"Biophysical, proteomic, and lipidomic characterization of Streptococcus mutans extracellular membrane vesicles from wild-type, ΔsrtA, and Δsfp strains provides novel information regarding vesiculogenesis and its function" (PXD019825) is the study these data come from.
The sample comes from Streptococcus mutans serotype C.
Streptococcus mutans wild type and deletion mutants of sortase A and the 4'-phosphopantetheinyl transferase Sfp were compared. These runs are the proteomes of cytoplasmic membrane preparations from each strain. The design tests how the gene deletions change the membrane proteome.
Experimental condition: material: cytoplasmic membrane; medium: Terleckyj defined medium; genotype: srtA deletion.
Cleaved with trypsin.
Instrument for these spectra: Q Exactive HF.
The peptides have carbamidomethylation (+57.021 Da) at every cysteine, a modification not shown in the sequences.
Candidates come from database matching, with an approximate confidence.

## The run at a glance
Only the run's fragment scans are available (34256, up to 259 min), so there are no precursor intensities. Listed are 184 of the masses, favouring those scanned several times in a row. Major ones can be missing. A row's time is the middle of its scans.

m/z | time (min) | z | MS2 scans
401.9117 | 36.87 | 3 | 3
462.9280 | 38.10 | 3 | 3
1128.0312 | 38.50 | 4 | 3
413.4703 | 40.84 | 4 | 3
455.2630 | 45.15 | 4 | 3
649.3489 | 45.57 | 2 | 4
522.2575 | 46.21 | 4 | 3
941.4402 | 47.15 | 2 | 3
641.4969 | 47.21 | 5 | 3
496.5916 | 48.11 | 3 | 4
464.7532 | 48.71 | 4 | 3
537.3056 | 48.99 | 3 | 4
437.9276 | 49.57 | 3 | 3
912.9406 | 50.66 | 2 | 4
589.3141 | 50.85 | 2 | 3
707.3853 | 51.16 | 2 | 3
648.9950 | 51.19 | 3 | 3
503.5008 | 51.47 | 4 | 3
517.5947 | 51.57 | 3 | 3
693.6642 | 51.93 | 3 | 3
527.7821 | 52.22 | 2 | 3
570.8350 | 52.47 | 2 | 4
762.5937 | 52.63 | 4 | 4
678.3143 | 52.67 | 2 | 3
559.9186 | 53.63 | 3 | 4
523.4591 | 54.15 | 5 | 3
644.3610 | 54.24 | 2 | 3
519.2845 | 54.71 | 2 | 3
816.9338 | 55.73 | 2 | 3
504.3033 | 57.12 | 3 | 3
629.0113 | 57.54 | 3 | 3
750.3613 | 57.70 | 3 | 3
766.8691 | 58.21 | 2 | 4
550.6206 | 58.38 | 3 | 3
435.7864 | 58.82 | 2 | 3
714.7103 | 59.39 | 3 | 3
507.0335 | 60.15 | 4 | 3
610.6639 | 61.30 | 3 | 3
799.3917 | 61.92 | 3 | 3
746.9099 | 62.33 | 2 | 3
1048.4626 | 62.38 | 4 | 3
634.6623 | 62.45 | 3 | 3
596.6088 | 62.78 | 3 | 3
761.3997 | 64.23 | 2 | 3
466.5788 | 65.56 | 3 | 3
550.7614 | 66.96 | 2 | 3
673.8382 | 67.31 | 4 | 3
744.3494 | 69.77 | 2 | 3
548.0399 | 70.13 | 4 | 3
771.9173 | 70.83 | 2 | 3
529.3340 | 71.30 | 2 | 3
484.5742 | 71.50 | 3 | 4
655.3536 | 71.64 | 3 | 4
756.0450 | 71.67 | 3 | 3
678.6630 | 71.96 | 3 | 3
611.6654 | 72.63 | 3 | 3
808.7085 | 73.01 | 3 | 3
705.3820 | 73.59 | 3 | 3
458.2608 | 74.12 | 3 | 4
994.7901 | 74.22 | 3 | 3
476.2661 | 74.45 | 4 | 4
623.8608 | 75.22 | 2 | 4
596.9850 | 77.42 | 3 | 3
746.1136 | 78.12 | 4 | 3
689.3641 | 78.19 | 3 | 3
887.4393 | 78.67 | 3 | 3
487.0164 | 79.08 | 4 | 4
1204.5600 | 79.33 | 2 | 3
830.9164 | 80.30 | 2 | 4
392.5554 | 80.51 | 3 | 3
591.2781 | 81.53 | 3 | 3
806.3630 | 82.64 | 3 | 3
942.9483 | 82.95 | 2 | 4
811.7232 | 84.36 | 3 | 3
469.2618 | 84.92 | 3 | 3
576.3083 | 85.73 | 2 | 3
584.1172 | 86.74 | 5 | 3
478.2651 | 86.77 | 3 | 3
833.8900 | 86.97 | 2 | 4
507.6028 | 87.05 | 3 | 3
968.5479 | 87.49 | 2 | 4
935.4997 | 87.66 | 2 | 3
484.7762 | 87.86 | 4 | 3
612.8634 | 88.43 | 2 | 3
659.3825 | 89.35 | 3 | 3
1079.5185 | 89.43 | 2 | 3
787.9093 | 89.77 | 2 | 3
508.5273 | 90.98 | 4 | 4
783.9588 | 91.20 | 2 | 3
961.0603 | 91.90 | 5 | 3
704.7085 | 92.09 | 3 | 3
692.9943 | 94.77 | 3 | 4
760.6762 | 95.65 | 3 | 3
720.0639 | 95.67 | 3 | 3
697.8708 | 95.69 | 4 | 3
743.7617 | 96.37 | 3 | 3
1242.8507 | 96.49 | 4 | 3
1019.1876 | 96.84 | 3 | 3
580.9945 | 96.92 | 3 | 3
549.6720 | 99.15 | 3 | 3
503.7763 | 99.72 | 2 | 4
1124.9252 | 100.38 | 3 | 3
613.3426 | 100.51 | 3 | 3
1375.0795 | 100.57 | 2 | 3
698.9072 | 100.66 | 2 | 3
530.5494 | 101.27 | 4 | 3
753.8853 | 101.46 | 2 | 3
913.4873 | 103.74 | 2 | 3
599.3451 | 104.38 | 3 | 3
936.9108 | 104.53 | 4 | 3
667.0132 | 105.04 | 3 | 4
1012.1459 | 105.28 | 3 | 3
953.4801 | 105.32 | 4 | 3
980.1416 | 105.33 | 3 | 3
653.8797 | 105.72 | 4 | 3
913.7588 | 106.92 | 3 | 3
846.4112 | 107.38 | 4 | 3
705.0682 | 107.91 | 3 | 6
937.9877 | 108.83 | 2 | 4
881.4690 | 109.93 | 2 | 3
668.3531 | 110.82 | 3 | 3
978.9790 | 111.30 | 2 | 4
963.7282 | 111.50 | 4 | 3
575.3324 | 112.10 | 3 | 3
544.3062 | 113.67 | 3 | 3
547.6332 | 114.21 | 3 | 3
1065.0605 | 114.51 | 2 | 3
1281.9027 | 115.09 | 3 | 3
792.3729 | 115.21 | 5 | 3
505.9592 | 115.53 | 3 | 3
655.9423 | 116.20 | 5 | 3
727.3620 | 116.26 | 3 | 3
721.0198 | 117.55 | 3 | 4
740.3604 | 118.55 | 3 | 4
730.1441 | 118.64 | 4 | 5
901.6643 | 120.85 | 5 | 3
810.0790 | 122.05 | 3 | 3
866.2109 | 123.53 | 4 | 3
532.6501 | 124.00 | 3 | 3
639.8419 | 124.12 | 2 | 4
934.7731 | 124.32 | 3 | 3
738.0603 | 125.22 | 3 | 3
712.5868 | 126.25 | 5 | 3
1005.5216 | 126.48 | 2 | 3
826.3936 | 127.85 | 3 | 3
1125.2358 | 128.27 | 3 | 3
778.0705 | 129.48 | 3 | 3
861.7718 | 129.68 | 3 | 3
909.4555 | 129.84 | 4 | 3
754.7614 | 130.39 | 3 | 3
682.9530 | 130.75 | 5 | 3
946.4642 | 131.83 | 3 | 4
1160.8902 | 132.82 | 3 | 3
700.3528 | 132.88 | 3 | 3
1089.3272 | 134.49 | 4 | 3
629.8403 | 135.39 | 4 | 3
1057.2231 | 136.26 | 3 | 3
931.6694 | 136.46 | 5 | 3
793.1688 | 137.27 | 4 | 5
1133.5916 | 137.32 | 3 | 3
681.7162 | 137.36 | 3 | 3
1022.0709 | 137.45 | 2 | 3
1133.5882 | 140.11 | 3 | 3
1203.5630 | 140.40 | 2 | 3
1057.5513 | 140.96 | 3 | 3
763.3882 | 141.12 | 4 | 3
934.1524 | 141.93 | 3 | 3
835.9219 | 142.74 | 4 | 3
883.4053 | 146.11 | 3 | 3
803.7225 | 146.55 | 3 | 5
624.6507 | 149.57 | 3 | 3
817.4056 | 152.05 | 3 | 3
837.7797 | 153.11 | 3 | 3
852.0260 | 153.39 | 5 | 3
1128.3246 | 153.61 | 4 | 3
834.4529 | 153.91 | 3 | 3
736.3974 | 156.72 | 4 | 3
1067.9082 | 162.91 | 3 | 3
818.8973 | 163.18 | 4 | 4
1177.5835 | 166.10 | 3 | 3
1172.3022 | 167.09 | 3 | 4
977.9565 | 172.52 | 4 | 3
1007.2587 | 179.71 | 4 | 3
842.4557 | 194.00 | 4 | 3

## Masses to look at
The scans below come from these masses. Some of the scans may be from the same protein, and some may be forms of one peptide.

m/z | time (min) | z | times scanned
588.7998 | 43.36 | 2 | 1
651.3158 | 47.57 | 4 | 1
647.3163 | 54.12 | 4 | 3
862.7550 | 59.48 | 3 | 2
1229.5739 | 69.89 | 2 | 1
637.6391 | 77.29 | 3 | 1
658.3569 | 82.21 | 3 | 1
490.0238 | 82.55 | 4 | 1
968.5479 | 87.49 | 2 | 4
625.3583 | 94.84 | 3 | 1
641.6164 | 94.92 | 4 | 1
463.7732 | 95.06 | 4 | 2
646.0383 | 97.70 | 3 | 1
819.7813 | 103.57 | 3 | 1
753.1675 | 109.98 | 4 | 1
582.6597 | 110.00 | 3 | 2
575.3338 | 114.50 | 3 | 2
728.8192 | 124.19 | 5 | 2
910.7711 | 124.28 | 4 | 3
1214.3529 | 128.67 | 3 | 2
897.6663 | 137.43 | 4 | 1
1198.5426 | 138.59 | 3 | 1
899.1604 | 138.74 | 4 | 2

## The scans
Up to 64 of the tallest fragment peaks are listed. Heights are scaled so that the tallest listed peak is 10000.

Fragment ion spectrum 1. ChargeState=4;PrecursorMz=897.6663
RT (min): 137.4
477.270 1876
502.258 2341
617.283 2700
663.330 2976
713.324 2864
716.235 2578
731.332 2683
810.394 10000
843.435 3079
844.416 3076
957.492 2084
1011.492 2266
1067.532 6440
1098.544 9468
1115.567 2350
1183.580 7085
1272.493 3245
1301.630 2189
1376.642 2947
What each peak is: 477.270 y(4), 663.330 y(6) +DA, 810.394 y(7) +F, 1067.532 y(10) +GSL, 1301.630 y(12) +SF, 1272.493 b(12)
Interpretation: AAANESYGYTEDPIVSSDIVGM[Oxidation]SFGSLFDATQTK, possible
From: Glyceraldehyde-3-phosphate dehydrogenase (gapC, Q8DVV3), if the peptide is right

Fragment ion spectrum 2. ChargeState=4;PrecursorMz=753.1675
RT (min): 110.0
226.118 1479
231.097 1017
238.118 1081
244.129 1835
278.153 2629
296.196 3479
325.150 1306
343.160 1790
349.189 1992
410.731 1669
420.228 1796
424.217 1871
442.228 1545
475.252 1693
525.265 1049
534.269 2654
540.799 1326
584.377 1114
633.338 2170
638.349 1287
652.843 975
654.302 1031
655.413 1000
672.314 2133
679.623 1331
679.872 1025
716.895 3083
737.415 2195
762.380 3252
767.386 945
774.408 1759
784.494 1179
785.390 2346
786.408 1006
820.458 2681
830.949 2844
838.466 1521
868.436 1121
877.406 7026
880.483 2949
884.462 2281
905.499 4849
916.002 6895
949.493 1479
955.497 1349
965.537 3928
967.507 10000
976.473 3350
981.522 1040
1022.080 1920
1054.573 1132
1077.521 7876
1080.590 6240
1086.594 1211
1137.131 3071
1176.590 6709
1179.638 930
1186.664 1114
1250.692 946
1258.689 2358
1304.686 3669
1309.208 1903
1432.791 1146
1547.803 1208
What each peak is: 278.153 y(2) +MK, 349.189 y(3) +A, 420.228 y(4) +A, 534.269 y(5) +N, 633.338 y(6) +V, 762.380 y(7) +E, 877.406 y(8) +D, 976.473 y(9) +V, 1077.521 y(10) +T, 1176.590 y(11) +V, 1304.686 y(12) +K, 652.843 y(12)^2, 1432.791 y(13) +K, 716.895 y(13)^2, 1547.803 y(14) +D, 774.408 y(14)^2, 830.949 y(15)^2 +L, 880.483 y(16)^2 +V, 916.002 y(17)^2 +A, 965.537 y(18)^2 +V, 1022.080 y(19)^2 +L, 1086.594 y(20)^2 +E, 1137.131 y(21)^2 +T, 1186.664 y(22)^2 +V, 820.458 y(23)^3 +S, 1258.689 y(24)^2 +G, 1309.208 y(25)^2 +T, 905.499 y(26)^3 +P, 296.196 b(3) +VPV, 638.349 b(7), 737.415 b(8) +V, 838.466 b(9) +T, 967.507 b(10) +E, 1080.590 b(11) +L, 1250.692 b(13) +VA, 949.493 b(10)-H2O, 231.097 TE internal, 244.129 DK internal, 325.150 EVN-H2O internal, 343.160 EVN internal, 442.228 PTGSV internal
Interpretation: VPVPTGSVTELVAVLDKKVTVDEVNAAMK, probable
From: Glyceraldehyde-3-phosphate dehydrogenase (gapC, Q8DVV3)

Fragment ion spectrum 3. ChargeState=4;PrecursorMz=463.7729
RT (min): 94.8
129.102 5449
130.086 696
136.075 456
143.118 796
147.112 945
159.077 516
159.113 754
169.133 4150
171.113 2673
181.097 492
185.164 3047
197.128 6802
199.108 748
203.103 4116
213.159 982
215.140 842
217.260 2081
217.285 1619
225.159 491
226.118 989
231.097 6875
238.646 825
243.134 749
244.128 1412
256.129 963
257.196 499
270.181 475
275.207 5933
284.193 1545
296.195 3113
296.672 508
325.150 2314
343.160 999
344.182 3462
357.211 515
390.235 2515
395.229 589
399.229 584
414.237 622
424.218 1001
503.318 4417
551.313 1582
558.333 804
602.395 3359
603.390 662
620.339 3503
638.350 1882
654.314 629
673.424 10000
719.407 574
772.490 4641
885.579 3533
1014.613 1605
Relative to scan 2, this peptide measures about 1157.58 Da lighter. Shared peaks include that scan's b(3) and b(7). Shifted by that mass, divided by the ion's charge: that scan's y(12) to 147.112 (y(1) here), y(13) to 275.207 (y(2) here), y(14) to 390.235 (y(3) here), y(21)^2 to 558.333 (y(10)^2 here).
What each peak is: 147.112 y(1) +K, 275.207 y(2) +K, 390.235 y(3) +D, 503.318 y(4) +L, 673.424 y(6) +AV, 772.490 y(7) +V, 885.579 y(8) +L, 1014.613 y(9) +E, 558.333 y(10)^2 +T, 197.128 b(2) +VP, 296.195 b(3) +V, 551.313 b(6) +PTG, 638.350 b(7) +S, 129.102 y(1)-H2O, 130.086 y(1)-NH3, 257.196 y(2)-H2O, 620.339 b(7)-H2O, 719.407 b(8)-H2O, 169.133 a(2), 143.118 VA-CO internal, 159.077 TG internal, 171.113 VA internal, 181.097 PT-H2O internal, 185.164 LV-CO internal, 199.108 PT internal, 203.103 TE-CO internal, 213.159 LV internal, 215.140 EL-CO internal, 231.097 TE internal, 243.134 EL internal, 244.128 DK internal, 256.129 PTG internal, 270.181 VAV internal, 343.160 PTGS internal, 344.182 TEL internal, 357.211 LDK internal, 395.229 PVPT internal
Interpretation: VPVPTGSVTELVAVLDKK, confident
From: Glyceraldehyde-3-phosphate dehydrogenase (gapC, Q8DVV3)

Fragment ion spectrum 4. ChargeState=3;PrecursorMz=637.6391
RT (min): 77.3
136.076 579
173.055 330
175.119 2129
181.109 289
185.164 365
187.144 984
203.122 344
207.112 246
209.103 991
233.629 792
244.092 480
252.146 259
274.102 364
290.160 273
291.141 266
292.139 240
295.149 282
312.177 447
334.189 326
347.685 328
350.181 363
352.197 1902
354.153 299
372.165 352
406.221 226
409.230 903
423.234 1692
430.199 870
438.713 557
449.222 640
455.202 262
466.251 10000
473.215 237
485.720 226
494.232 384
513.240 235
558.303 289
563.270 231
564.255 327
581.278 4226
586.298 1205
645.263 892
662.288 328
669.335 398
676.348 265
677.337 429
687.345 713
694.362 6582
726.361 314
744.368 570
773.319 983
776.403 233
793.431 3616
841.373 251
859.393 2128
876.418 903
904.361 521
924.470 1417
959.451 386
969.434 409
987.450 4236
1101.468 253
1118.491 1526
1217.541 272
What each peak is: 175.119 y(1) +R, 312.177 y(2) +H, 409.230 y(3) +P, 466.251 y(4) +G, 233.629 y(4)^2, 581.278 y(5) +D, 291.141 y(5)^2, 694.362 y(6) +L, 347.685 y(6)^2, 793.431 y(7) +V, 924.470 y(8) +M, 352.197 b(3) +TIH, 423.234 b(4) +A, 586.298 b(5) +Y, 687.345 b(6) +T, 744.368 b(7) +G, 859.393 b(8) +D, 430.199 b(8)^2, 987.450 b(9) +Q, 494.232 b(9)^2, 1118.491 b(10) +M, 295.149 y(2)-NH3, 449.222 y(4)-NH3, 563.270 y(5)-H2O, 564.255 y(5)-NH3, 676.348 y(6)-H2O, 677.337 y(6)-NH3, 776.403 y(7)-NH3, 334.189 b(3)-H2O, 669.335 b(6)-H2O, 726.361 b(7)-H2O, 969.434 b(9)-H2O, 485.720 b(9)-NH3^2, 1101.468 b(10)-NH3, 187.144 a(2), 558.303 a(5), 959.451 a(9), 173.055 GD internal, 181.109 HA-CO internal, 209.103 HA internal, 244.092 DQ internal, 274.102 TGD internal, 292.139 GPH internal, 372.165 HAY internal, 473.215 HAYT internal, 136.076 imm. Y
Interpretation: TIHAYTGDQMVLDGPHR, confident
From: Glyceraldehyde-3-phosphate dehydrogenase (gapC, Q8DVV3)

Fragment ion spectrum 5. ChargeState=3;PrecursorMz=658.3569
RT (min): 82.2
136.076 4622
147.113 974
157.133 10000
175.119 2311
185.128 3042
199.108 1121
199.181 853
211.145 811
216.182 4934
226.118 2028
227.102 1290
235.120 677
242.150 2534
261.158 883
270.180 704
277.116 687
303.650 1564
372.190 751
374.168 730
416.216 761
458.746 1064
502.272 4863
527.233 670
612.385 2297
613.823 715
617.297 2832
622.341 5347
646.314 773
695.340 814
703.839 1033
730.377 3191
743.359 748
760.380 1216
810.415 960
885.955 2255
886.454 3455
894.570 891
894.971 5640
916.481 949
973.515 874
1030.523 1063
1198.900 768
What each peak is: 175.119 y(1) +R, 502.272 y(5), 617.297 y(6) +D, 730.377 y(7) +L, 703.839 y(13)^2, 760.380 y(14)^2 +I, 894.971 y(17)^2 +GLV, 185.128 b(2) +AI, 242.150 b(3) +G, 622.341 b(12)^2, 646.314 y(12)-H2O^2, 695.340 y(13)-NH3^2, 885.955 y(17)-H2O^2, 886.454 y(17)-NH3^2, 613.823 b(12)-NH3^2, 157.133 a(2), 211.145 IP internal, 270.180 GLV internal
Interpretation: AIGLVIPELNGKLDGAAQR and a potassium ion in place of a proton (+37.956 Da), position not fixed by the fragments, possible
From: Glyceraldehyde-3-phosphate dehydrogenase (gapC, Q8DVV3), if the peptide is right

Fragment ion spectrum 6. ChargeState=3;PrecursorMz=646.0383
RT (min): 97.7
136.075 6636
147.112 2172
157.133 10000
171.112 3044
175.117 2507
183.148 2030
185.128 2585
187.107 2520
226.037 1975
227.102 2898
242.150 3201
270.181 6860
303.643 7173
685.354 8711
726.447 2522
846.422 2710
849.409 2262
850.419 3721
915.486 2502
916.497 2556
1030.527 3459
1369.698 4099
What each peak is: 175.117 y(1) +R, 915.486 y(9), 1030.527 y(10) +N[Deamidated], 1369.698 y(13) +PEL, 685.354 y(13)^2, 185.128 b(2) +AI, 242.150 b(3) +G, 157.133 a(2), 171.112 IG internal, 227.102 PE internal, 270.181 GLV internal, 916.497 y(9) isotope
Interpretation: AIGLVIPELN[Deamidated]GKLDGAAQR, likely; AIGLVIPELNGKLDGAAQ[Deamidated]R, unlikely
The doubt is over which residue is modified.
From: Glyceraldehyde-3-phosphate dehydrogenase (gapC, Q8DVV3)

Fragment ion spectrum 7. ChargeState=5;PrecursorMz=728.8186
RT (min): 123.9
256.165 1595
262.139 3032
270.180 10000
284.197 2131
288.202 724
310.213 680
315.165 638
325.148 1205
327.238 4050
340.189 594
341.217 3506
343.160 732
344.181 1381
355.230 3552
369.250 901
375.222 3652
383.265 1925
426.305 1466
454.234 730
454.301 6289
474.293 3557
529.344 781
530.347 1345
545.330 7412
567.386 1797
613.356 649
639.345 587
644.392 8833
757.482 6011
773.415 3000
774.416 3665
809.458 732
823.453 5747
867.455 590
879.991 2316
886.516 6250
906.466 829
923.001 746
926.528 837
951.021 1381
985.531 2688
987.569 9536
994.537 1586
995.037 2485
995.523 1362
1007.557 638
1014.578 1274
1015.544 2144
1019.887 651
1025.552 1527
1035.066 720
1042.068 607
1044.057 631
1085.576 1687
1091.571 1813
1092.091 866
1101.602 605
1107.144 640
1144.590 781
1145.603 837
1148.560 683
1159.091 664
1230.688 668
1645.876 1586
What each peak is: 262.139 y(2) +DK, 375.222 y(3) +L, 474.293 y(4) +V, 545.330 y(5) +A, 644.392 y(6) +V, 757.482 y(7) +L, 886.516 y(8) +E, 987.569 y(9) +T, 1230.688 y(12) +GSV, 355.230 b(4), 454.301 b(5) +V, 567.386 b(6) +I, 327.238 a(4), 426.305 a(5), 270.180 GLV internal, 284.197 IGL internal, 310.213 VIP internal, 343.160 PTGS internal, 344.181 TEL internal, 383.265 IGLV internal, 639.345 PELNGK internal
Interpretation: AIGLVIPELNGKLDGAAQRVPVPTGSVTELVAVLDK, probable
From: Glyceraldehyde-3-phosphate dehydrogenase (gapC, Q8DVV3)
Likely also present: VGVIVSSGIGGLQELEDQIIR, charge 3, m/z 728.07; its peaks: 256.165 b(3), 288.202 y(2), 369.250 b(4), 529.344 y(4), 773.415 y(6), 926.528 b(11), 1015.544 y(8)

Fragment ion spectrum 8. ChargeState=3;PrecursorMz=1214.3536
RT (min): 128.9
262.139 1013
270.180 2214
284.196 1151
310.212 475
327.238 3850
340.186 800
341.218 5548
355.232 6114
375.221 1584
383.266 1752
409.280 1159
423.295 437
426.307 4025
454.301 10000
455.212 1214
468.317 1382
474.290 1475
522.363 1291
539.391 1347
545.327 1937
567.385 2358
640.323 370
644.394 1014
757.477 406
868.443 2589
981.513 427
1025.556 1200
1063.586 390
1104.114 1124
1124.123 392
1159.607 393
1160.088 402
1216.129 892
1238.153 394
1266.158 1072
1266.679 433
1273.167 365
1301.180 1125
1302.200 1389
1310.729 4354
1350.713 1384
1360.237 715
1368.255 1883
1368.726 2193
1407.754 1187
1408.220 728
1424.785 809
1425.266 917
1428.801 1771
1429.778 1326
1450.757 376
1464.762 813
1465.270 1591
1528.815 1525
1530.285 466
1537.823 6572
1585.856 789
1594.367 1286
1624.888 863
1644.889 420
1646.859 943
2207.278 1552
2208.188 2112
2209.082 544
Against scan 7, this peptide measures about 0.98 Da heavier. Recurring here: that scan's b(5), b(6), y(2), y(3), y(4), y(5), y(6) and y(7).
What each peak is: 262.139 y(2) +DK, 375.221 y(3) +L, 474.290 y(4) +V, 545.327 y(5) +A, 644.394 y(6) +V, 757.477 y(7) +L, 1428.801 y(14), 1624.888 y(16) +PV, 1104.114 y(22)^2, 1310.729 y(26)^2, 1368.255 y(27)^2 +N[Deamidated], 1424.785 y(28)^2 +L, 1537.823 y(30)^2 +PE, 1594.367 y(31)^2 +I, 355.232 b(4), 454.301 b(5) +V, 567.385 b(6) +I, 1302.200 y(26)-NH3^2, 1528.815 y(30)-H2O^2, 1585.856 y(31)-NH3^2, 327.238 a(4), 426.307 a(5), 539.391 a(6), 270.180 GLV internal, 284.196 IGL internal, 310.212 VIP internal, 340.186 IPE internal, 383.266 IGLV internal, 423.295 LVIP internal, 455.212 PELN[Deamidated] internal, 640.323 PELN[Deamidated]GK internal
Interpretation: AIGLVIPELN[Deamidated]GKLDGAAQRVPVPTGSVTELVAVLDK, probable
From: Glyceraldehyde-3-phosphate dehydrogenase (gapC, Q8DVV3)

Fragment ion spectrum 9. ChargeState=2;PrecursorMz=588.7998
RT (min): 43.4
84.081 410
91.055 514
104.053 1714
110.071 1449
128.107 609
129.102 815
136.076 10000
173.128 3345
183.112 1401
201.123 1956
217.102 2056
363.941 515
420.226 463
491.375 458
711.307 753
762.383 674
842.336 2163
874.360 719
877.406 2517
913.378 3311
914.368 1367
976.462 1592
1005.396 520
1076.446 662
Relative to scan 2, this peptide measures about 1833.06 Da lighter. Recurring here: that scan's y(4), y(7), y(8) and y(9).
What each peak is: 420.226 y(4), 762.383 y(7) +EVN, 877.406 y(8) +D, 976.462 y(9) +V, 201.123 b(2) +VT, 129.102 y(1)-H2O, 183.112 b(2)-H2O, 173.128 a(2), 84.081 imm. K-NH3, 104.053 imm. M
Interpretation: VTVDEVNAAMK, probable
From: Glyceraldehyde-3-phosphate dehydrogenase (gapC, Q8DVV3)

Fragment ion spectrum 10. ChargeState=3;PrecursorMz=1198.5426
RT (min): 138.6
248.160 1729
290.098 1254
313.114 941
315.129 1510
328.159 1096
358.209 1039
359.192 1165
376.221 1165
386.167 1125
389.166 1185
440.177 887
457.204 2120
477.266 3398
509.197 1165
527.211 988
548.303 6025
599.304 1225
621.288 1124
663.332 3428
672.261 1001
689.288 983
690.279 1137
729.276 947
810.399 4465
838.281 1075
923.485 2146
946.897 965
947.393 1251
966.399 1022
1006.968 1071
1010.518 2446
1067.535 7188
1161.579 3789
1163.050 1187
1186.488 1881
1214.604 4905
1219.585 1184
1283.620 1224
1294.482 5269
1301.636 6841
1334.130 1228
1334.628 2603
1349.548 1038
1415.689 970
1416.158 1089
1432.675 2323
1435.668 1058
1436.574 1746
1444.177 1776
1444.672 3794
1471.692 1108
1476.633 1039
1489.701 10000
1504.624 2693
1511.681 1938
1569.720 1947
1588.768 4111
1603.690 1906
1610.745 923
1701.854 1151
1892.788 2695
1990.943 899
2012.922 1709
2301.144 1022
What each peak is: 248.160 y(2) +TK, 376.221 y(3) +Q, 477.266 y(4) +T, 548.303 y(5) +A, 663.332 y(6) +D, 810.399 y(7) +F, 923.485 y(8) +L, 1010.518 y(9) +S, 1067.535 y(10) +G, 1214.604 y(11) +F, 1301.636 y(12) +S, 1432.675 y(13) +M, 1489.701 y(14) +G, 1588.768 y(15) +V, 1701.854 y(16) +I, 2012.922 y(19) +SSD[Cation:Na], 1006.968 y(19)^2, 1161.579 y(22)^2 +PIV, 1334.130 y(25)^2 +TED, 1444.177 y(27)^2 +GY, 328.159 b(4), 457.204 b(5) +E, 1892.788 b(18), 358.209 y(3)-H2O, 359.192 y(3)-NH3, 1471.692 y(14)-H2O, 1435.668 y(27)-NH3^2, 440.177 b(5)-NH3, 527.211 b(6)-NH3, 689.288 b(7)-H2O, 690.279 b(7)-NH3, 315.129 ANE internal, 386.167 AANE internal, 621.288 PIVSSD[Cation:Na] internal, 1334.628 y(25)^2 isotope, 1444.672 y(27)^2 isotope
Interpretation: AAANESYGYTEDPIVSSDIVGMSFGSLFDATQTK and a sodium ion in place of a proton (+21.982 Da), position not fixed by the fragments, probable
From: Glyceraldehyde-3-phosphate dehydrogenase (gapC, Q8DVV3)

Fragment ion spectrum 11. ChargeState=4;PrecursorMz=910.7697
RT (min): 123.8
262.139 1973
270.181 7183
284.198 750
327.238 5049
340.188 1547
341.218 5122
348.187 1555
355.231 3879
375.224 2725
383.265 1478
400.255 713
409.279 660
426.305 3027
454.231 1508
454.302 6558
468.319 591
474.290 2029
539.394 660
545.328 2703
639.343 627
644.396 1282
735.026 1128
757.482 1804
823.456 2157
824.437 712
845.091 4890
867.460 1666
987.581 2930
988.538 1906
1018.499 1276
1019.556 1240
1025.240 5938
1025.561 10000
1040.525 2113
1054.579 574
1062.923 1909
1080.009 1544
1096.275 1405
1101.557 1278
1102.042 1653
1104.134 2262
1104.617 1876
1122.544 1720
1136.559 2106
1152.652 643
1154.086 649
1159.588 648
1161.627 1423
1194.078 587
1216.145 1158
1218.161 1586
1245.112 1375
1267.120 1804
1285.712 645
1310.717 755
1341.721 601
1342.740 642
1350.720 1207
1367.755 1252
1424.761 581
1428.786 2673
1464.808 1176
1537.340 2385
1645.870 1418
Same neutral mass as scan 7, in a different charge state and at about the same time. Shared peaks include scan 7's b(5), y(2), y(3), y(4), y(5), y(6), y(7) and y(9).
What each peak is: 262.139 y(2) +DK, 375.224 y(3) +L, 474.290 y(4) +V, 545.328 y(5) +A, 644.396 y(6) +V, 757.482 y(7) +L, 987.581 y(9) +TE, 1428.786 y(14), 1104.134 y(22)^2, 1161.627 y(23)^2 +D, 1218.161 y(24)^2 +L, 1310.717 y(26)^2 +GK, 1367.755 y(27)^2 +N, 1537.340 y(30)^2 +PEL, 1025.240 y(30)^3, 1062.923 y(31)^3 +I, 1152.652 y(34)^3 +GLV, 355.231 b(4), 454.302 b(5) +V, 327.238 a(4), 426.305 a(5), 270.181 GLV internal, 284.198 IGL internal, 340.188 IPE internal, 383.265 IGLV internal, 454.231 PELN internal, 639.343 PELNGK internal
Interpretation: AIGLVIPELNGKLDGAAQRVPVPTGSVTELVAVLDK, probable
From: Glyceraldehyde-3-phosphate dehydrogenase (gapC, Q8DVV3)

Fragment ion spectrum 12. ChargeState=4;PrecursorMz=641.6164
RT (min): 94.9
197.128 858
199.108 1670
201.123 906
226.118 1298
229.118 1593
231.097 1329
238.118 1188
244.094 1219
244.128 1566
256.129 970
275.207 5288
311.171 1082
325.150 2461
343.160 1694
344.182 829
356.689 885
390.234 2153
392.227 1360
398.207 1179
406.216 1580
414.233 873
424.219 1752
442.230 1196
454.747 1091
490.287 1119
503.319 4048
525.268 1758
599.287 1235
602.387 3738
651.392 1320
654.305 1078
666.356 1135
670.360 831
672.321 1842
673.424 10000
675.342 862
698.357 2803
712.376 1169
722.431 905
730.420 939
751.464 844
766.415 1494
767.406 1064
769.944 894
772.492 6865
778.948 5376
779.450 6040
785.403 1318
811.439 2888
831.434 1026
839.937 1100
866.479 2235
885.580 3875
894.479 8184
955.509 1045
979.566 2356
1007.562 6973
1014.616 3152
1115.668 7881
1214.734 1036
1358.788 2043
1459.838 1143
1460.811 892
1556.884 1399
Against scan 3, the neutral mass is about 711.37 Da heavier. The peaks in common include scan 3's y(2), y(3), y(4), y(6), y(7), y(8) and y(9). Moved by the same mass: scan 3's b(3) to 1007.562 (b(10) here).
What each peak is: 275.207 y(2) +KK, 390.234 y(3) +D, 503.319 y(4) +L, 602.387 y(5) +V, 673.424 y(6) +A, 772.492 y(7) +V, 885.580 y(8) +L, 1014.616 y(9) +E, 1115.668 y(10) +T, 1214.734 y(11) +V, 651.392 y(12)^2 +S, 1358.788 y(13) +G, 1459.838 y(14) +T, 730.420 y(14)^2, 1556.884 y(15) +P, 778.948 y(15)^2, 229.118 b(2) +LD, 712.376 b(7), 356.689 b(7)^2, 811.439 b(8) +V, 454.747 b(9)^2 +P, 1007.562 b(10) +V, 839.937 b(17)^2, 769.944 y(15)-H2O^2, 666.356 b(14)-H2O^2, 766.415 b(16)-H2O^2, 831.434 b(17)-NH3^2, 201.123 a(2), 979.566 a(10), 197.128 VP internal, 199.108 PT internal, 231.097 TE internal, 238.118 PTG-H2O internal, 244.094 DGA internal, 244.128 DK internal, 256.129 PTG internal, 343.160 PTGS internal, 344.182 TEL internal, 442.230 PTGSV internal, 779.450 y(15)^2 isotope
Interpretation: LDGAAQRVPVPTGSVTELVAVLDKK, confident
From: Glyceraldehyde-3-phosphate dehydrogenase (gapC, Q8DVV3)

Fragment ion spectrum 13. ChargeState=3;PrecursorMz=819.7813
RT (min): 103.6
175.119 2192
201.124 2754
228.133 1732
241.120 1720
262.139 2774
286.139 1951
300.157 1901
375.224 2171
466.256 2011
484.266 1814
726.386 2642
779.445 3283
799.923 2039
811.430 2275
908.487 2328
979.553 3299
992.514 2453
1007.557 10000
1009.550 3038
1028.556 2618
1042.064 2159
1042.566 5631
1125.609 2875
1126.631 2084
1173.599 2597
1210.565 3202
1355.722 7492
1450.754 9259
What each peak is: 262.139 y(2) +DK, 375.224 y(3) +L, 1009.550 y(9), 1450.754 y(14), 286.139 b(3) +LDG, 811.430 b(8), 908.487 b(9) +P, 1007.557 b(10) +V, 992.514 b(20)^2, 1042.064 b(21)^2 +V, 1042.566 y(20)-NH3^2, 201.124 a(2)
Interpretation: LDGAAQRVPVPTGSVTELVAVLDK plus a sodium ion in place of a proton (+21.982 Da), site not determined, possible
From: Glyceraldehyde-3-phosphate dehydrogenase (gapC, Q8DVV3), if the peptide is right

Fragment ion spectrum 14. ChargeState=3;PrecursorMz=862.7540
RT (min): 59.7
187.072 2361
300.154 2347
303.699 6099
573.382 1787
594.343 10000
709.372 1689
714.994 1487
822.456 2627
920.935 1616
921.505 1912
What each peak is: 594.343 y(5), 709.372 y(6) +D, 822.456 y(7) +L, 920.935 y(16)^2, 187.072 b(2) +EG, 300.154 b(3) +L
Interpretation: EGLMTTIHAYTGDQM[Oxidation]VLDGPHRK, probable
From: Glyceraldehyde-3-phosphate dehydrogenase (gapC, Q8DVV3)

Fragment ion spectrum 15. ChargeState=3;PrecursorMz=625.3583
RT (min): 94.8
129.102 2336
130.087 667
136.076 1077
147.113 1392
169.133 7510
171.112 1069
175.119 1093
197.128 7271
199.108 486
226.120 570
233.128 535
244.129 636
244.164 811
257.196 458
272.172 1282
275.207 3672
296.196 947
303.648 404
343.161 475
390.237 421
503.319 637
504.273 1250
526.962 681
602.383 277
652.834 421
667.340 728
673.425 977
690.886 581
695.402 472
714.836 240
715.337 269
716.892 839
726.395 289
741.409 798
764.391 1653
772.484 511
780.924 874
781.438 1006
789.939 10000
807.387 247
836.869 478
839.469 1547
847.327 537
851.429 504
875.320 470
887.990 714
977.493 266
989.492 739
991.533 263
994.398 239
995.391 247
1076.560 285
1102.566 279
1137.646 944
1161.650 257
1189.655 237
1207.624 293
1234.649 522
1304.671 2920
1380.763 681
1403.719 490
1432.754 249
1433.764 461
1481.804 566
Compared with scan 3, the neutral mass is about 21.99 Da heavier. The peaks in common include scan 3's b(2), b(3), y(1), y(2), y(3), y(4), y(6) and y(7).
What each peak is: 147.113 y(1) +K, 275.207 y(2) +K, 390.237 y(3) +D, 503.319 y(4) +L, 602.383 y(5) +V, 673.425 y(6) +A, 772.484 y(7) +V, 1137.646 y(10) +TE[Cation:Na]L, 1380.763 y(13) +GSV, 690.886 y(13)^2, 1481.804 y(14) +T, 741.409 y(14)^2, 789.939 y(15)^2 +P, 526.962 y(15)^3, 839.469 y(16)^2 +V, 887.990 y(17)^2 +P, 197.128 b(2) +VP, 296.196 b(3) +V, 989.492 b(10), 1102.566 b(11) +L, 129.102 y(1)-H2O, 130.087 y(1)-NH3, 257.196 y(2)-H2O, 780.924 y(15)-H2O^2, 781.438 y(15)-NH3^2, 169.133 a(2), 171.112 VA internal, 199.108 PT internal, 244.129 DK internal, 343.161 PTGS internal
Interpretation: VPVPTGSVTELVAVLDKK plus a sodium ion in place of a proton (+21.982 Da), site not determined, probable
From: Glyceraldehyde-3-phosphate dehydrogenase (gapC, Q8DVV3)

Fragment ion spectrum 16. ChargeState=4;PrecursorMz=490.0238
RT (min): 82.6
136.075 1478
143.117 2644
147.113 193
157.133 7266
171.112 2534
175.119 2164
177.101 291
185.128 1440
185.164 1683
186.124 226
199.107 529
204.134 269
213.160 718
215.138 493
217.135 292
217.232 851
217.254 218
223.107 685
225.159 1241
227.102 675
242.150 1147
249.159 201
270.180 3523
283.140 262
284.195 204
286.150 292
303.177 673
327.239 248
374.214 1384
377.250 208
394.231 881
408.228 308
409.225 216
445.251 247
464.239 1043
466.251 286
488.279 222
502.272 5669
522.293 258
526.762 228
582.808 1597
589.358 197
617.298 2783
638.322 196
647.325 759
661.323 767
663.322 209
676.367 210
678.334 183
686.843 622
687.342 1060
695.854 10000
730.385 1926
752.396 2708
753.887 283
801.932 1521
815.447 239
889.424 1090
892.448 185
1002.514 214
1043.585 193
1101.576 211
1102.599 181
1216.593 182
What each peak is: 175.119 y(1) +R, 303.177 y(2) +Q, 374.214 y(3) +A, 445.251 y(4) +A, 502.272 y(5) +G, 617.298 y(6) +D, 730.385 y(7) +L, 647.325 y(12)^2, 695.854 y(13)^2 +P, 464.239 y(13)^3, 752.396 y(14)^2 +I, 801.932 y(15)^2 +V, 185.128 b(2) +AI, 242.150 b(3) +G, 286.150 y(2)-NH3, 638.322 y(12)-H2O^2, 686.843 y(13)-H2O^2, 687.342 y(13)-NH3^2, 157.133 a(2), 143.117 IG-CO internal, 171.112 IG internal, 185.164 LV-CO internal, 186.124 GK internal, 213.160 LV internal, 270.180 GLV internal, 284.195 IGL internal, 661.323 PE[Cation:Na]LNGK internal
Interpretation: AIGLVIPELNGKLDGAAQR and a sodium ion in place of a proton (+21.982 Da), position not fixed by the fragments, probable
From: Glyceraldehyde-3-phosphate dehydrogenase (gapC, Q8DVV3)

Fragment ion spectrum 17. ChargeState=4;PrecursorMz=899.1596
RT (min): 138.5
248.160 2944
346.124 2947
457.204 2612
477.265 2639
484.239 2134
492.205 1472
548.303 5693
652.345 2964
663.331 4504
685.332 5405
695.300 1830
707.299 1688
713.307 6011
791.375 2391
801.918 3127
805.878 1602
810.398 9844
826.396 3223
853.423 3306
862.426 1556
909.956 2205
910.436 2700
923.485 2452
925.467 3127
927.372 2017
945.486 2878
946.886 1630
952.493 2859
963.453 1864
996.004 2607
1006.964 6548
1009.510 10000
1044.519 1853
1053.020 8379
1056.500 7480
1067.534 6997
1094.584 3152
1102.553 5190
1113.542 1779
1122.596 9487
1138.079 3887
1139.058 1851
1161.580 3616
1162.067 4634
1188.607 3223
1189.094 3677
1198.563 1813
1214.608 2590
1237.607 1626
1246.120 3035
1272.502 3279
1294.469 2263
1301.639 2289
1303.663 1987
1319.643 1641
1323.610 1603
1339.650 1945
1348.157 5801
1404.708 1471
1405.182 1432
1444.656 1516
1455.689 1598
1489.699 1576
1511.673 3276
Same neutral mass and time as scan 10, whose y(7), y(8), y(10), y(11), y(12), y(14), y(19)^2 and y(22)^2 are here too. So this is probably the same peptide, though this scan can't settle it alone.
What each peak is: none
Interpretation: unassigned

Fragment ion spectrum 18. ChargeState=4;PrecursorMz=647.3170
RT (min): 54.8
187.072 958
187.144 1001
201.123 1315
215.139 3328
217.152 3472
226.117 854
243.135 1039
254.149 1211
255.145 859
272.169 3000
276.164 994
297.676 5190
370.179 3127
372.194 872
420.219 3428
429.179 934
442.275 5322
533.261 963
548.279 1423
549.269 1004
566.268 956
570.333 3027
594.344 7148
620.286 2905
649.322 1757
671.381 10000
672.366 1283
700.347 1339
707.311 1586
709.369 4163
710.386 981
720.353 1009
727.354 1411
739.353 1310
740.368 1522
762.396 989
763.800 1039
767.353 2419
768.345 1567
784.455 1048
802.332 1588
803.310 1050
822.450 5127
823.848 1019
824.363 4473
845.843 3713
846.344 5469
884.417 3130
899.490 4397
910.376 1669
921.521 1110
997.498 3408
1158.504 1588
Same neutral mass as scan 14, at another charge, but 5 min earlier. A modification may sit on another residue here, which would move the fragments between the two sites. Recurring here: that scan's b(2), y(5), y(6) and y(7).
What each peak is: 594.344 y(5), 297.676 y(5)^2, 709.369 y(6) +D, 822.450 y(7) +L, 921.521 y(8) +V, 727.354 y(13)^2, 187.072 b(2) +EG, 429.179 b(4)-H2O, 824.363 b(15)-H2O^2
Interpretation: EGLM[Oxidation]TTIHAYTGDQMVLDGPHRK, probable
From: Glyceraldehyde-3-phosphate dehydrogenase (gapC, Q8DVV3)
Likely also present: TFHTGGVASNADITQGLPR, charge 3, m/z 648.00; its peaks: 272.169 y(2), 442.275 y(4), 570.333 y(5), 671.381 y(6), 899.490 y(8), 1158.504 b(12)

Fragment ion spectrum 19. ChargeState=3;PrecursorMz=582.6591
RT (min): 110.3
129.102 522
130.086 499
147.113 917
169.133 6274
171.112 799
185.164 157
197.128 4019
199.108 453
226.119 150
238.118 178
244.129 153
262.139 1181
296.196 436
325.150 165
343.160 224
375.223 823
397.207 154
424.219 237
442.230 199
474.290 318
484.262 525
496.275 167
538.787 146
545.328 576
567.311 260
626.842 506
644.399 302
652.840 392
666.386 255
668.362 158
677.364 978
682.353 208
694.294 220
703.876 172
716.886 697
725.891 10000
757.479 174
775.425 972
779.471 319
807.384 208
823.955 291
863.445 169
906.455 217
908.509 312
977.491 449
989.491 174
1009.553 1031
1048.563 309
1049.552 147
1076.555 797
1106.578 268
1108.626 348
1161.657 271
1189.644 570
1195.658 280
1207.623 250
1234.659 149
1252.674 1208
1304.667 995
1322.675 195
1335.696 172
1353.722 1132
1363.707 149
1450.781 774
Relative to scan 15, this peptide measures about 128.10 Da lighter. Shared peaks include scan 15's b(2), b(3), b(10) and y(1). Shifted by that mass: scan 15's y(3) to 262.139 (y(2) here), y(4) to 375.223 (y(3) here), y(5) to 474.290 (y(4) here), y(6) to 545.328 (y(5) here), y(7) to 644.399 (y(6) here).
What each peak is: 147.113 y(1) +K, 262.139 y(2) +D, 375.223 y(3) +L, 474.290 y(4) +V, 545.328 y(5) +A, 644.399 y(6) +V, 757.479 y(7) +L, 908.509 y(8) +E[Cation:Na], 1009.553 y(9) +T, 1108.626 y(10) +V, 1195.658 y(11) +S, 1252.674 y(12) +G, 626.842 y(12)^2, 1353.722 y(13) +T, 677.364 y(13)^2, 1450.781 y(14) +P, 725.891 y(14)^2, 484.262 y(14)^3, 775.425 y(15)^2 +V, 823.955 y(16)^2 +P, 197.128 b(2) +VP, 296.196 b(3) +V, 989.491 b(10), 129.102 y(1)-H2O, 130.086 y(1)-NH3, 244.129 y(2)-H2O, 496.275 y(9)-H2O^2, 1234.659 y(12)-H2O, 668.362 y(13)-H2O^2, 716.886 y(14)-H2O^2, 169.133 a(2), 171.112 VA internal, 199.108 PT internal, 343.160 PTGS internal, 442.230 PTGSV internal
Interpretation: VPVPTGSVTELVAVLDK plus a sodium ion in place of a proton (+21.982 Da), site not determined, probable
From: Glyceraldehyde-3-phosphate dehydrogenase (gapC, Q8DVV3)

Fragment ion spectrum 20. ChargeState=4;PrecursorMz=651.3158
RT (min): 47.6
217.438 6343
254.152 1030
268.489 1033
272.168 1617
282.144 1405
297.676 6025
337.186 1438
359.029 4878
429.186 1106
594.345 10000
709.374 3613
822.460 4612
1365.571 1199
Relative to scan 14, the neutral mass is about 15.99 Da heavier. The peaks in common include that scan's y(5), y(6) and y(7).
What each peak is: 594.345 y(5), 297.676 y(5)^2, 709.374 y(6) +D, 822.460 y(7) +L, 282.144 b(3)-H2O, 429.186 b(4)-H2O
Interpretation: EGLM[Oxidation]TTIHAYTGDQM[Oxidation]VLDGPHRK, possible
From: Glyceraldehyde-3-phosphate dehydrogenase (gapC, Q8DVV3), if the peptide is right

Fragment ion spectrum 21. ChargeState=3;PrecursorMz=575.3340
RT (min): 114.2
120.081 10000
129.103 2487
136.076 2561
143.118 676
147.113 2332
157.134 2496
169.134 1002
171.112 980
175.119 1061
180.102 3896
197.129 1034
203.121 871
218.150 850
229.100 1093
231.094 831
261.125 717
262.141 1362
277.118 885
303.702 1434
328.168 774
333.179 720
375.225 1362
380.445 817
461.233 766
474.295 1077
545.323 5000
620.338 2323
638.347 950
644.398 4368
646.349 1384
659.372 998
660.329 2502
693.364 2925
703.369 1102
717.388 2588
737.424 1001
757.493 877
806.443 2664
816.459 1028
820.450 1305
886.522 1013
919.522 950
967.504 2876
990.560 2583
Relative to scan 19, this peptide measures about 21.98 Da lighter. Shared peaks include scan 19's b(2), y(1), y(2), y(3), y(4), y(5), y(6) and y(7). Moved by the same mass: that scan's b(10) to 967.504, y(8) to 886.522.
What each peak is: 147.113 y(1) +K, 262.141 y(2) +D, 375.225 y(3) +L, 474.295 y(4) +V, 545.323 y(5) +A, 644.398 y(6) +V, 757.493 y(7) +L, 886.522 y(8) +E, 197.129 b(2) +VP, 638.347 b(7), 737.424 b(8) +V, 967.504 b(10) +TE, 129.103 y(1)-H2O, 620.338 b(7)-H2O, 820.450 b(9)-H2O, 169.134 a(2)
Interpretation: VPVPTGSVTELVAVLDK, confident
From: Glyceraldehyde-3-phosphate dehydrogenase (gapC, Q8DVV3)

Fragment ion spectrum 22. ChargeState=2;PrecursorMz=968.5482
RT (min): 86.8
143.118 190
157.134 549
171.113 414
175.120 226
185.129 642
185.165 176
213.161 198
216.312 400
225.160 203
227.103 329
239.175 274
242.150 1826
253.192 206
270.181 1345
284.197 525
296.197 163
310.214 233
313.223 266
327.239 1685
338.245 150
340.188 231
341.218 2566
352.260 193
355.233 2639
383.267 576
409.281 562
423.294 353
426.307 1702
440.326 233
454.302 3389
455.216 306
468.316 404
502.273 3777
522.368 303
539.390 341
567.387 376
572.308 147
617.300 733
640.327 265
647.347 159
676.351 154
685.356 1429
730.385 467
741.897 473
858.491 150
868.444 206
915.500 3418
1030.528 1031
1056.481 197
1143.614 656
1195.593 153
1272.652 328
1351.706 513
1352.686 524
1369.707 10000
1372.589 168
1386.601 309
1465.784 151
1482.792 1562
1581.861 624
Compared with scan 8, this peptide measures about 1704.96 Da lighter. Shared peaks include scan 8's b(4), b(5) and b(6). Shifted by that mass, divided by the ion's charge: scan 8's y(28)^2 to 572.308 (y(11)^2 here), y(30)^2 to 685.356 (y(13)^2 here), y(31)^2 to 741.897 (y(14)^2 here).
What each peak is: 175.120 y(1) +R, 502.273 y(5), 617.300 y(6) +D, 730.385 y(7) +L, 915.500 y(9) +GK, 1030.528 y(10) +N[Deamidated], 1143.614 y(11) +L, 572.308 y(11)^2, 1272.652 y(12) +E, 1369.707 y(13) +P, 685.356 y(13)^2, 1482.792 y(14) +I, 741.897 y(14)^2, 1581.861 y(15) +V, 185.129 b(2) +AI, 242.150 b(3) +G, 355.233 b(4) +L, 454.302 b(5) +V, 567.387 b(6) +I, 1351.706 y(13)-H2O, 1352.686 y(13)-NH3, 676.351 y(13)-H2O^2, 157.134 a(2), 327.239 a(4), 426.307 a(5), 539.390 a(6), 143.118 IG-CO internal, 171.113 IG internal, 185.165 LV-CO internal, 213.161 LV internal, 227.103 PE internal, 270.181 GLV internal, 284.197 IGL internal, 310.214 VIP internal, 340.188 IPE internal, 383.267 IGLV internal, 423.294 LVIP internal, 455.216 PELN[Deamidated] internal, 640.327 PELN[Deamidated]GK internal
Interpretation: AIGLVIPELN[Deamidated]GKLDGAAQR, confident
From: Glyceraldehyde-3-phosphate dehydrogenase (gapC, Q8DVV3)

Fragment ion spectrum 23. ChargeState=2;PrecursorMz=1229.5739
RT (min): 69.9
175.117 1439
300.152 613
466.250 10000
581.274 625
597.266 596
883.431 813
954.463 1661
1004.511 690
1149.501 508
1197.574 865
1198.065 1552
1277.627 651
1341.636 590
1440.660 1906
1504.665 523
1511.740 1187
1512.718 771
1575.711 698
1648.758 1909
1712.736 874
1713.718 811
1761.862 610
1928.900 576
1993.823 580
Relative to scan 4, this peptide measures about 547.24 Da heavier. Recurring here: that scan's y(1), y(4) and y(5).
What each peak is: 175.117 y(1) +R, 466.250 y(4) +GPH, 581.274 y(5) +D, 1504.665 y(13), 1575.711 y(14) +A, 300.152 b(3) +EGL, 883.431 b(8), 954.463 b(9) +A, 1648.758 y(15)-CH4SO, 1761.862 y(16)-CH4SO, 1928.900 b(18)-CH4SO, 1197.574 prec-CH4SO^2
Interpretation: EGLMTTIHAYTGDQM[Oxidation]VLDGPHR, probable
From: Glyceraldehyde-3-phosphate dehydrogenase (gapC, Q8DVV3)

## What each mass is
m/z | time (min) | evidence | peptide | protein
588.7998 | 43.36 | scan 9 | VTVDEVNAAMK | gapC
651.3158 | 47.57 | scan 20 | EGLM[Oxidation]TTIHAYTGDQM[Oxidation]VLDGPHRK (uncertain) | gapC, if the peptide is right
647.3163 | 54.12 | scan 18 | EGLM[Oxidation]TTIHAYTGDQMVLDGPHRK | gapC
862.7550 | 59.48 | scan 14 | EGLMTTIHAYTGDQM[Oxidation]VLDGPHRK | gapC
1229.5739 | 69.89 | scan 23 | EGLMTTIHAYTGDQM[Oxidation]VLDGPHR | gapC
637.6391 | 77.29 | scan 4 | TIHAYTGDQMVLDGPHR | gapC
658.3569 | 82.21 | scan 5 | AIGLVIPELNGKLDGAAQR plus a potassium ion in place of a proton (+37.956 Da), site not determined (only a guess) | gapC, if the peptide is right
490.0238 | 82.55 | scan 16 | AIGLVIPELNGKLDGAAQR + a sodium ion in place of a proton (+21.982 Da) (site open) | gapC
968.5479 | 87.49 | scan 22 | AIGLVIPELN[Deamidated]GKLDGAAQR | gapC
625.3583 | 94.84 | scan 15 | VPVPTGSVTELVAVLDKK and a sodium ion in place of a proton (+21.982 Da), position not fixed by the fragments | gapC
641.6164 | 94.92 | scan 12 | LDGAAQRVPVPTGSVTELVAVLDKK | gapC
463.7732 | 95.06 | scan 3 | VPVPTGSVTELVAVLDKK | gapC
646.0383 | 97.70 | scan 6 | AIGLVIPELN[Deamidated]GKLDGAAQR (site uncertain) | gapC
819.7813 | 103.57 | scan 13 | LDGAAQRVPVPTGSVTELVAVLDK plus a sodium ion in place of a proton (+21.982 Da), site not determined (only a guess) | gapC, if the peptide is right
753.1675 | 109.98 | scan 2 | VPVPTGSVTELVAVLDKKVTVDEVNAAMK | gapC
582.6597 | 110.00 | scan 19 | VPVPTGSVTELVAVLDK, carrying a sodium ion in place of a proton (+21.982 Da) at an undetermined site | gapC
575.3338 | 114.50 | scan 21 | VPVPTGSVTELVAVLDK | gapC
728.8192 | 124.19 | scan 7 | AIGLVIPELNGKLDGAAQRVPVPTGSVTELVAVLDK | gapC
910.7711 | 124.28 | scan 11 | AIGLVIPELNGKLDGAAQRVPVPTGSVTELVAVLDK | gapC
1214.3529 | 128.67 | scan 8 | AIGLVIPELN[Deamidated]GKLDGAAQRVPVPTGSVTELVAVLDK | gapC
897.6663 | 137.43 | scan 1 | AAANESYGYTEDPIVSSDIVGM[Oxidation]SFGSLFDATQTK (uncertain) | gapC, if the peptide is right
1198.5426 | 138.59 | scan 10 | AAANESYGYTEDPIVSSDIVGMSFGSLFDATQTK plus a sodium ion in place of a proton (+21.982 Da), site not determined | gapC
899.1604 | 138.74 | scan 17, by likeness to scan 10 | AAANESYGYTEDPIVSSDIVGMSFGSLFDATQTK with a sodium ion in place of a proton (+21.982 Da) (unlocalised) | gapC

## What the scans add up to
- Scans 2, 3, 4, 6, 7, 8, 9, 10, 11, 12, 14, 15, 16, 18, 19, 21, 22 and 23: 11 peptides of Glyceraldehyde-3-phosphate dehydrogenase (gapC, Q8DVV3). These scans cover residues 173-195 and 218-299 of its 337 residues. Scans 1, 5, 13 and 20 may belong here too.